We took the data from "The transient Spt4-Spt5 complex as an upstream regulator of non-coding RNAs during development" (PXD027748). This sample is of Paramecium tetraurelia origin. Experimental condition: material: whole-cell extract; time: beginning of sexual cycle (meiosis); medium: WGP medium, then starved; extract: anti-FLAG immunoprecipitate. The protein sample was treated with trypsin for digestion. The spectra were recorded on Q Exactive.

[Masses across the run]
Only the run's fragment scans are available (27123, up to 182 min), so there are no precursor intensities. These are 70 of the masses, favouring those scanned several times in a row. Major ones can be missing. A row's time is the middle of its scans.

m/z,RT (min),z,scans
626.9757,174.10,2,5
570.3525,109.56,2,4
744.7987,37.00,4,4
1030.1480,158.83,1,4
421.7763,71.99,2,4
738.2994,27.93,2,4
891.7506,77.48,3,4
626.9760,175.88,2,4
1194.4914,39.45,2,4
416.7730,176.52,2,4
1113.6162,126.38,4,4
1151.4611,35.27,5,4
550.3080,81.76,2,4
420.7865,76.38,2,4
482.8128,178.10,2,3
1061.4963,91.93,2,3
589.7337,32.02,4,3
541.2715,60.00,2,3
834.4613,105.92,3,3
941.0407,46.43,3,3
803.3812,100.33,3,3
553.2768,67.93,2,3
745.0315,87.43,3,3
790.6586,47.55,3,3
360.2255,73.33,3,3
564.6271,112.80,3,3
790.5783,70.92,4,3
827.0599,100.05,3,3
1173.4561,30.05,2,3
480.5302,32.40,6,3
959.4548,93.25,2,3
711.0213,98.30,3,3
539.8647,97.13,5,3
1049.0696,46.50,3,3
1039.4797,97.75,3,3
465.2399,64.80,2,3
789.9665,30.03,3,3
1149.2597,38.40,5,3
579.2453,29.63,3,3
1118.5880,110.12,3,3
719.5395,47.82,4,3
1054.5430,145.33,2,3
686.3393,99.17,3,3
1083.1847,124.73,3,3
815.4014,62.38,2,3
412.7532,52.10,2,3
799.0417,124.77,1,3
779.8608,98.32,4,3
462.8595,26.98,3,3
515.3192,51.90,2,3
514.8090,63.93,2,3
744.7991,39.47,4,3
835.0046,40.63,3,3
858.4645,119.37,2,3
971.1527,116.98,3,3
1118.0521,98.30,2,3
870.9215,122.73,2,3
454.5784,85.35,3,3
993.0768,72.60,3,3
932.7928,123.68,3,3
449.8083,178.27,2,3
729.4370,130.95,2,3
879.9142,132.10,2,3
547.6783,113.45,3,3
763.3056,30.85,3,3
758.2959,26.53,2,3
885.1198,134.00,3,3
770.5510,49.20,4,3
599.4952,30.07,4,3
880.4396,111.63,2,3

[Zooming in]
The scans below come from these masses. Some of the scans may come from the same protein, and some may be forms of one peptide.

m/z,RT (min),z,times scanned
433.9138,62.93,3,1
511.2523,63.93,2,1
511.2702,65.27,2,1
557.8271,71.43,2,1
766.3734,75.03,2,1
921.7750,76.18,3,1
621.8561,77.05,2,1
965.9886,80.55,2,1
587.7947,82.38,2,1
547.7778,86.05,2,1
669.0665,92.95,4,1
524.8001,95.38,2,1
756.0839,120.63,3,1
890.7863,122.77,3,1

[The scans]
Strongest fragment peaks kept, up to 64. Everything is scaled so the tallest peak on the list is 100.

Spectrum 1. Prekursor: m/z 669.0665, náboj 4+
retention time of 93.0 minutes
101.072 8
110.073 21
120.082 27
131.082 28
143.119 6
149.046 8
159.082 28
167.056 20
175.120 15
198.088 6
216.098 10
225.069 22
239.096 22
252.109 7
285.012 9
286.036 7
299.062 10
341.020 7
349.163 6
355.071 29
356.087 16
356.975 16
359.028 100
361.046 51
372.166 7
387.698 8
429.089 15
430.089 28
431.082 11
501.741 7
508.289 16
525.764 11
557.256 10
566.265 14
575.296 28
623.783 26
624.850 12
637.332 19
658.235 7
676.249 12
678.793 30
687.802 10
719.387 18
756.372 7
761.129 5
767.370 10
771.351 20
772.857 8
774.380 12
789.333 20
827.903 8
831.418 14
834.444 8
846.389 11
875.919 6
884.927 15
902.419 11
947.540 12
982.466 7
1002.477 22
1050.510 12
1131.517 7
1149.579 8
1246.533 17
Ions assigned: {"y1": 175.120, "y4": 508.289, "y5": 637.332, "y6": 774.380, "y6++": 387.698, "y7": 831.418, "y9": 1002.477, "y9++": 501.741, "y10": 1131.517, "y10++": 566.265, "y11": 1246.533, "y11++": 623.783, "y12++": 687.802, "y14++": 772.857, "y15++": 846.389, "y20+++": 767.370, "b9": 982.466, "y6-H2O": 756.372, "y10-H2O++": 557.256, "y12-H2O++": 678.793, "a2": 131.082, "PNH internal": 349.163, "imm Q": 101.072, "imm H": 110.073, "imm F": 120.082}
Candidates: {"SATNPNHFLFGLQDEGNGHEFSVR": 0.99}
From: Chromosome undetermined scaffold_20, whole genome shotgun sequence (KdB2, Q3SD85)

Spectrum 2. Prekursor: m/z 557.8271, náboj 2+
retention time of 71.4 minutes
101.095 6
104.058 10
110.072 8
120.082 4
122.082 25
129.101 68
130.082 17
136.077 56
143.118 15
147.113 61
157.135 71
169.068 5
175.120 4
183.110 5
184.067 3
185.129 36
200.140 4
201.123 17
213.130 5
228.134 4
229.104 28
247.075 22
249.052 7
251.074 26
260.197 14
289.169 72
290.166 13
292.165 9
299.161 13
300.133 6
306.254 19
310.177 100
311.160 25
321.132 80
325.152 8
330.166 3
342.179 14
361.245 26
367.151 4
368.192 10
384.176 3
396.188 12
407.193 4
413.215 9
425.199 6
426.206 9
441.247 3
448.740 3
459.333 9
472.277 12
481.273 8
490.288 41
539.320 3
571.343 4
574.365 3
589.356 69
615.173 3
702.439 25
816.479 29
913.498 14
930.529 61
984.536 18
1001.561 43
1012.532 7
Ions assigned: {"y1": 147.113, "y2": 260.197, "y3": 361.245, "y4": 490.288, "y5": 589.356, "y6": 702.439, "y7": 816.479, "y8": 930.529, "y9": 1001.561, "b2": 185.129, "b4": 413.215, "y1-H2O": 129.101, "y4-H2O": 472.277, "y5-H2O": 571.343, "y8-NH3": 913.498, "y9-NH3": 984.536, "b4-NH3": 396.188, "a2": 157.135, "NL-CO internal": 200.140, "NL internal": 228.134, "VET internal": 330.166, "NNL internal": 342.179, "NNLV internal": 441.247}
Candidates: {"LANNLVETLK": 0.99}
From: PCI domain-containing protein (GSPATT00011424001, A0CYF7)

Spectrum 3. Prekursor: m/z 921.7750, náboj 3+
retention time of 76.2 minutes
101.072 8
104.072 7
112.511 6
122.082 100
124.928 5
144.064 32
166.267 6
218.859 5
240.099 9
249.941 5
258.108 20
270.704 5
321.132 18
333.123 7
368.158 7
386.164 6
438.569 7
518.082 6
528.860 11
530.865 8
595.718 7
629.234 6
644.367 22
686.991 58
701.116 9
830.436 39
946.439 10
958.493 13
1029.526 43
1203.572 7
Ions assigned: {"y5": 644.367, "y7": 830.436, "y8": 958.493, "y9": 1029.526, "b2": 258.108, "b3": 386.164, "b2-H2O": 240.099, "b3-H2O": 368.158, "b9-NH3": 946.439, "a1": 101.072}
Candidates: {"QEQAAQHVAEQQEQQAQGELDQLR selected as M+1": 0.90}
From: Major vault protein (GSPATT00028751001, A0BGP9)

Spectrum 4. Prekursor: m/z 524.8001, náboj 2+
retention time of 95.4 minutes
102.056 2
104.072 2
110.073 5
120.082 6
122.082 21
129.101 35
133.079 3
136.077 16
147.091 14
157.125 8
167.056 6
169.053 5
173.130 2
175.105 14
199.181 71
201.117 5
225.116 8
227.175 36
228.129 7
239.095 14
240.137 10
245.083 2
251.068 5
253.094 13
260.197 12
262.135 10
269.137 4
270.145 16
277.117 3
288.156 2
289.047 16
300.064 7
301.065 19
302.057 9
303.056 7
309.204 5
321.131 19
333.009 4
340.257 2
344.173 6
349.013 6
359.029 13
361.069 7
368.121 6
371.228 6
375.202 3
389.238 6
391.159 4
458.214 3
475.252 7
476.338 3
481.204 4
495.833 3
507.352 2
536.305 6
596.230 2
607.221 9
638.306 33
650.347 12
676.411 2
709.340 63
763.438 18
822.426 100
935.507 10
Ions assigned: {"y4": 638.306, "y5": 709.340, "y6": 822.426, "y7": 935.507, "b2": 227.175, "b3": 340.257, "y2-NH3": 344.173, "y3-NH3": 458.214, "a2": 199.181, "imm Y": 136.077}
Candidates: {"LLLAYNWR": 0.95}
From: Major vault protein (GSPATT00028751001, A0BGP9)

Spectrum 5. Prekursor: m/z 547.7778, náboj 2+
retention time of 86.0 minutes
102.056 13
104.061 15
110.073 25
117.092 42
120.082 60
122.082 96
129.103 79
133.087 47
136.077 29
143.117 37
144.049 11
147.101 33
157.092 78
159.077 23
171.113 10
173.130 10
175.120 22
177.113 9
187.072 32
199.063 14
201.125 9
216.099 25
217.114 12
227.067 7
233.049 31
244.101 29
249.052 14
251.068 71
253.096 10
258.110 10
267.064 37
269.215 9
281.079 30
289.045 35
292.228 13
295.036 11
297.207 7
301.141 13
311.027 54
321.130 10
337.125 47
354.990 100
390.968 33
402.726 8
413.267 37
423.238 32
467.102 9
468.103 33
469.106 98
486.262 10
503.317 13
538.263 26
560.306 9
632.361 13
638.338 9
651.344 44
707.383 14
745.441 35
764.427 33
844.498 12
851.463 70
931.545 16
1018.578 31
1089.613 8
Ions assigned: {"y1": 175.120, "y3": 423.238, "y4": 538.263, "y5": 651.344, "y6": 764.427, "y7": 851.463, "b2-NH3": 227.067, "a2": 216.099, "imm E": 102.056, "imm F": 120.082}
Candidates: {"NESILDTFR": 0.98}
From: Pescadillo homolog (GSPATT00016290001, A0DEJ7)

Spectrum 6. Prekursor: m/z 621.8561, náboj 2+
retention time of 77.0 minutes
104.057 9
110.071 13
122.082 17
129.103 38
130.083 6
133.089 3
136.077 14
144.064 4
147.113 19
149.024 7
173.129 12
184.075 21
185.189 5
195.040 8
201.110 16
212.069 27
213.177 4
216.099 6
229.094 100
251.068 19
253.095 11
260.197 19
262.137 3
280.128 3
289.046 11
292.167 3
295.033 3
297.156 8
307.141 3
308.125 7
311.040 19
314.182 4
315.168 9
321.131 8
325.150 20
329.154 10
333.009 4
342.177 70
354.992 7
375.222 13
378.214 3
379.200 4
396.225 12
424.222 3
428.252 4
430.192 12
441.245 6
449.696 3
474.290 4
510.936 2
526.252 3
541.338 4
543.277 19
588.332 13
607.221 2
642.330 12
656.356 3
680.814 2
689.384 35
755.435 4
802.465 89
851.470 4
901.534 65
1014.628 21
Ions assigned: {"y1": 147.113, "y2": 260.197, "y3": 375.222, "y4": 474.290, "y5": 588.332, "y6": 689.384, "y7": 802.465, "y8": 901.534, "y9": 1014.628, "b2": 229.094, "b3": 342.177, "b4": 441.245, "y1-H2O": 129.103, "b2-NH3": 212.069, "b3-NH3": 325.150, "b4-NH3": 424.222, "b8-NH3": 851.470, "a3": 314.182, "TN internal": 216.099, "TNV-H2O internal": 297.156, "TNV internal": 315.168, "VITN internal": 428.252, "TNVD internal": 430.192}
Candidates: {"NNLVITNVDIK": 0.99}
From: Major vault protein (GSPATT00028751001, A0BGP9)

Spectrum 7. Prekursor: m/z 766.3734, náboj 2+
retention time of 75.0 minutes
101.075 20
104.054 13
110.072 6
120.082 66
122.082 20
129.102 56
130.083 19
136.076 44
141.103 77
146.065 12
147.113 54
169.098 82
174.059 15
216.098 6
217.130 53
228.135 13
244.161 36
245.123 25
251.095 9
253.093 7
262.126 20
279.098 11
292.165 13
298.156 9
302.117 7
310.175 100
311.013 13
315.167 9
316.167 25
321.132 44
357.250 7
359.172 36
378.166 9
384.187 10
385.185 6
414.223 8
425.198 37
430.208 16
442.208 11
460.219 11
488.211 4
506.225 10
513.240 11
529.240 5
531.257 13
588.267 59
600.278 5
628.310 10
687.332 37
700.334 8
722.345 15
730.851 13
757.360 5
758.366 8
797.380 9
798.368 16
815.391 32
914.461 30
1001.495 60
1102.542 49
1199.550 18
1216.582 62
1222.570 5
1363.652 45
Ions assigned: {"y1": 147.113, "y2": 310.175, "y3": 425.198, "y4": 588.267, "y5": 687.332, "y6": 815.391, "y7": 914.461, "y8": 1001.495, "y9": 1102.542, "y10": 1216.582, "y11": 1363.652, "y12++": 730.851, "b2": 169.098, "b3": 316.167, "b4": 430.208, "b5": 531.257, "b11": 1222.570, "y1-H2O": 129.102, "y2-H2O": 292.165, "y6-H2O": 797.380, "y6-NH3": 798.368, "y10-NH3": 1199.550, "y12-NH3++": 722.345, "b3-H2O": 298.156, "b5-H2O": 513.240, "b6-H2O": 600.278, "b7-NH3": 700.334, "a2": 141.103, "precursor-H2O++": 757.360, "NT internal": 216.098, "VQ internal": 228.135, "YD internal": 279.098, "SVQ internal": 315.167, "PFN internal": 359.172, "VYD internal": 378.166, "PFNT internal": 460.219, "QVYD internal": 506.225, "imm F": 120.082, "imm Y": 136.076}
Candidates: {"APFNTSVQVYDYK": 0.99}
From: Major vault protein (GSPATT00028751001, A0BGP9)

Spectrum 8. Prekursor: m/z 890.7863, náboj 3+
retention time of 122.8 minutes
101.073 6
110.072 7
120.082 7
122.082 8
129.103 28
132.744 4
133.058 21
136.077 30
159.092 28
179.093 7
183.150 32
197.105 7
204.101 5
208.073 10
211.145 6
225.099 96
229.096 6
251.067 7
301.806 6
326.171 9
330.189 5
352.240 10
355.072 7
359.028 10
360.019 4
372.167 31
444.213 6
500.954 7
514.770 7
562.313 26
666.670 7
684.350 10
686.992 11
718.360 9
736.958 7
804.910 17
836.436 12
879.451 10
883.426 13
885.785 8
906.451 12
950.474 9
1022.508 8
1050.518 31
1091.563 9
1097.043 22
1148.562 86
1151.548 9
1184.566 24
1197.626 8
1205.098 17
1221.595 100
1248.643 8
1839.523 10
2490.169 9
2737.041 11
Ions assigned: no ion series assigned
Candidates: none found

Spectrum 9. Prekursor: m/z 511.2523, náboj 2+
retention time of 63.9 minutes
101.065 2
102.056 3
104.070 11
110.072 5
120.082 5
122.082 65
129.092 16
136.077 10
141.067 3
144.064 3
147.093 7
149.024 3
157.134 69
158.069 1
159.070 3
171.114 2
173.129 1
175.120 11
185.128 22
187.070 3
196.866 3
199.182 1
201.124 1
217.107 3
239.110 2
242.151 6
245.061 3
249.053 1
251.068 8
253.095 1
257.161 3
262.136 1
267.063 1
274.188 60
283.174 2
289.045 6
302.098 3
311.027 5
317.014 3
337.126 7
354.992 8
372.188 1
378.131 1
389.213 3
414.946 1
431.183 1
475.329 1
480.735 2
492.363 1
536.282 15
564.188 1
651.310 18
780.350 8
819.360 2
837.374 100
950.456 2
Ions assigned: {"y1": 175.120, "y2": 274.188, "y3": 389.213, "y4": 536.282, "y5": 651.310, "y6": 780.350, "y7": 837.374, "y8": 950.456, "b2": 185.128, "b3": 242.151, "y2-NH3": 257.161, "y3-NH3": 372.188, "y7-H2O": 819.360, "a2": 157.134, "LG internal": 171.114, "GE internal": 187.070, "GED internal": 302.098, "DFD internal": 378.131, "imm E": 102.056, "imm F": 120.082}
Candidates: {"ALGEDFDVR": 0.99}
From: Chromosome undetermined scaffold_20, whole genome shotgun sequence (KdB2, Q3SD85)

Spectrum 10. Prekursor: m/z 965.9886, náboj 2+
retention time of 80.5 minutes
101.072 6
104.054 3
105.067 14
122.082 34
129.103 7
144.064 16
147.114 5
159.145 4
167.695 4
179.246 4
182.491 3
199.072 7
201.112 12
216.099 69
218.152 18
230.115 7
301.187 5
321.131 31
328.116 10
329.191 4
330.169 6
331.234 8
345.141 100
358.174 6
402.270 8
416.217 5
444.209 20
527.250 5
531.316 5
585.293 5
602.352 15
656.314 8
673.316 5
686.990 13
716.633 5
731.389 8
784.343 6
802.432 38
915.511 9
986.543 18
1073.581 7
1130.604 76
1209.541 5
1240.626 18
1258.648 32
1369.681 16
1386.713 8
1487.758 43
Ions assigned: {"y1": 147.114, "y2": 218.152, "y3": 331.234, "y4": 402.270, "y5": 531.316, "y6": 602.352, "y7": 731.389, "y8": 802.432, "y9": 915.511, "y10": 986.543, "y11": 1073.581, "y12": 1130.604, "y13": 1258.648, "y14": 1386.713, "y15": 1487.758, "b2": 216.099, "b3": 345.141, "b4": 444.209, "b6": 673.316, "y1-H2O": 129.103, "y14-NH3": 1369.681, "b2-NH3": 199.072, "b3-NH3": 328.116, "b5-H2O": 527.250, "b7-NH3": 784.343, "a4": 416.217, "TQ internal": 230.115, "TQQ internal": 358.174, "imm Q": 101.072}
Candidates: {"SQEVTQQGSAIAEAEAIAK": 0.99}
From: Major vault protein (GSPATT00028751001, A0BGP9)

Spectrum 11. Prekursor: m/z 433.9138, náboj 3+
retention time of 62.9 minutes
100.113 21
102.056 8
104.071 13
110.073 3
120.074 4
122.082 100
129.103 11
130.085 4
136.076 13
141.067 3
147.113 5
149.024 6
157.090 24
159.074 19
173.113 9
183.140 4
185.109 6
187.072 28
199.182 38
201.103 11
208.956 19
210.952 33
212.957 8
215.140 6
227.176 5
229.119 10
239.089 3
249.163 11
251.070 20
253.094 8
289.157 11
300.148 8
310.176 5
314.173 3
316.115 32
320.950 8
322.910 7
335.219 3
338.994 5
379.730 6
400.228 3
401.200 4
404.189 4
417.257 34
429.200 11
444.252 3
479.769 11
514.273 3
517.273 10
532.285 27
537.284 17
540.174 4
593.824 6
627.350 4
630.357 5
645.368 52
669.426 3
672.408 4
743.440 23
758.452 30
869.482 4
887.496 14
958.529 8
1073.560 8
Ions assigned: {"y1": 147.113, "y3": 417.257, "y4": 532.285, "y5": 645.368, "y6": 758.452, "y6++": 379.730, "y7": 887.496, "y7++": 444.252, "y8": 958.529, "y8++": 479.769, "y9": 1073.560, "y9++": 537.284, "y10++": 593.824, "b2": 227.176, "y1-H2O": 129.103, "y1-NH3": 130.085, "y3-NH3": 400.228, "y4-H2O": 514.273, "y7-H2O": 869.482, "a2": 199.182, "AEI internal": 314.173, "DAE internal": 316.115, "IDAE internal": 429.200, "imm E": 102.056}
Candidates: {"IIDAEILDNRK": 0.99}
From: Major vault protein (GSPATT00028751001, A0BGP9)

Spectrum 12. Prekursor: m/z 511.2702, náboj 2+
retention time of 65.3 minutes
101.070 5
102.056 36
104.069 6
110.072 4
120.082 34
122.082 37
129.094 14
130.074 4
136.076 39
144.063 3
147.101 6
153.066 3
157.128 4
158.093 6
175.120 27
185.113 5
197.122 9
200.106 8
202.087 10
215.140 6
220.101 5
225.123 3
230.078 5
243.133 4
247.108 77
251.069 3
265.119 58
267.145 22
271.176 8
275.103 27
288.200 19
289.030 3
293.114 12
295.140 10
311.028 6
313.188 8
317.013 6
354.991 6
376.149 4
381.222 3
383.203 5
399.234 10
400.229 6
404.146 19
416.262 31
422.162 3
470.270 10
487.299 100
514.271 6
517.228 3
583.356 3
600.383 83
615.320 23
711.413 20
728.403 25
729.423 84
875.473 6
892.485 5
Ions assigned: {"y1": 175.120, "y2": 288.200, "y3": 416.262, "y4": 487.299, "y5": 600.383, "y6": 729.423, "y7": 892.485, "b2": 293.114, "b3": 422.162, "y1-NH3": 158.093, "y2-NH3": 271.176, "y3-NH3": 399.234, "y4-NH3": 470.270, "y5-NH3": 583.356, "y6-H2O": 711.413, "y7-NH3": 875.473, "b2-H2O": 275.103, "b3-H2O": 404.146, "b4-H2O": 517.228, "a1": 102.056, "a2": 265.119, "EL-CO internal": 215.140, "EL-H2O internal": 225.123, "EL internal": 243.133, "LAQ internal": 313.188, "imm Q": 101.070, "imm Y": 136.076}
Candidates: {"EYELAQLR": 0.99}
From: Major vault protein (GSPATT00028751001, A0BGP9)
Looks chimeric with: FFITNPQR/2 at m/z 511.78, with y3 400.229, y4 514.271, y5 615.320, y6 728.403

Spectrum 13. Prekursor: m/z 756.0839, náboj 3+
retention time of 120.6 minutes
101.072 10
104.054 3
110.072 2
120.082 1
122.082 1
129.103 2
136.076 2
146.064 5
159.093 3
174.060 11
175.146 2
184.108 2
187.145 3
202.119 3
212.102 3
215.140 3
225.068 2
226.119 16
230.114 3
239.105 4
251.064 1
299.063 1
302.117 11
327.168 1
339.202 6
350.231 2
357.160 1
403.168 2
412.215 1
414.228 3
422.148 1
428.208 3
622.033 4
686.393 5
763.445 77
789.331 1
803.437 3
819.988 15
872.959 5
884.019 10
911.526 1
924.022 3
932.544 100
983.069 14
Ions assigned: {"y7": 803.437, "y14++": 763.445, "y15++": 819.988, "y16++": 884.019, "y17++": 932.544, "y17+++": 622.033, "y18++": 983.069, "b1": 174.060, "b2": 302.117, "b3": 403.168, "y17-NH3++": 924.022, "a1": 146.064, "QT-CO internal": 202.119, "QT-H2O internal": 212.102, "PQ internal": 226.119, "QT internal": 230.114, "QTP internal": 327.168, "PQI internal": 339.202, "imm Q": 101.072, "imm M": 104.054, "imm F": 120.082}
Candidates: {"[+42.0106]-MQTPQIPAVVSIRPFTVPSR": 0.90}
From: Chromosome undetermined scaffold_20, whole genome shotgun sequence (KdB2, Q3SD85)

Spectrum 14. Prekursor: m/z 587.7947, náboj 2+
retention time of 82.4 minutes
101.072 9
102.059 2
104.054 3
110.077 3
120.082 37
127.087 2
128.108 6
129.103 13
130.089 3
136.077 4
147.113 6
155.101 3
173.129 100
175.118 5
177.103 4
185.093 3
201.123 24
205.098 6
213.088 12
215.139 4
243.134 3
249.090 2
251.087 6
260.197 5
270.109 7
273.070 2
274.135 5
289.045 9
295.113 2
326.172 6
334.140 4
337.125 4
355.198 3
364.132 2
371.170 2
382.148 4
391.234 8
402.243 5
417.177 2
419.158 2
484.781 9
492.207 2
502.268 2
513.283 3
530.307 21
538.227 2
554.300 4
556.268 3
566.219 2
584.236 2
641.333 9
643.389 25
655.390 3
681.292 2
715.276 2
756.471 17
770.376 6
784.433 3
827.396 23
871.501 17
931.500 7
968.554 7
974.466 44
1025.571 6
Ions assigned: {"y1": 147.113, "y2": 260.197, "y3": 391.234, "y4": 554.300, "y5": 641.333, "y6": 770.376, "y7": 827.396, "y8": 974.466, "b2": 201.123, "y1-H2O": 129.103, "a2": 173.129, "FG-CO internal": 177.103, "FG internal": 205.098, "YM internal": 295.113, "FGE internal": 334.140, "imm M": 104.054, "imm F": 120.082, "imm Y": 136.077}
Candidates: {"TVFGESYMLK": 0.99}
From: Major vault protein (GSPATT00028751001, A0BGP9)

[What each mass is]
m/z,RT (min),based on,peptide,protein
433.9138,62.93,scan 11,IIDAEILDNRK,Major vault protein (A0BGP9)
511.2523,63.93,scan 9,ALGEDFDVR,KdB2
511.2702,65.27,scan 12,EYELAQLR,Major vault protein (A0BGP9)
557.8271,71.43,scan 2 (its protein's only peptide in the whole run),LANNLVETLK,PCI domain-containing protein (A0CYF7) (rests on one peptide)
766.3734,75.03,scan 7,APFNTSVQVYDYK,Major vault protein (A0BGP9)
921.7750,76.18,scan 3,QEQAAQHVAEQQEQQAQGELDQLR selected as M+1,Major vault protein (A0BGP9)
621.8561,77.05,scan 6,NNLVITNVDIK,Major vault protein (A0BGP9)
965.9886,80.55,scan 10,SQEVTQQGSAIAEAEAIAK,Major vault protein (A0BGP9)
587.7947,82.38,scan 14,TVFGESYMLK,Major vault protein (A0BGP9)
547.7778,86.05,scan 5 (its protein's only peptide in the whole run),NESILDTFR,Pescadillo homolog (A0DEJ7) (rests on one peptide)
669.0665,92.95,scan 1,SATNPNHFLFGLQDEGNGHEFSVR,KdB2
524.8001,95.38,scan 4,LLLAYNWR,Major vault protein (A0BGP9)
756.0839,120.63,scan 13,[+42.0106]-MQTPQIPAVVSIRPFTVPSR,KdB2
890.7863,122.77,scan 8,unassigned,-

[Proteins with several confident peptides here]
- Scans 1, 9 and 13: 3 peptides of Chromosome undetermined scaffold_20, whole genome shotgun sequence (KdB2, Q3SD85). These scans cover residues 1-20, 31-39 and 274-297 of its 315 residues.
- Scans 3, 4, 6, 7, 10, 11, 12 and 14: 8 peptides of Major vault protein (GSPATT00028751001, A0BGP9). These scans cover residues 222-232, 417-426, 465-477, 532-539, 613-623, 651-674, 695-713 and 722-729 of its 837 residues.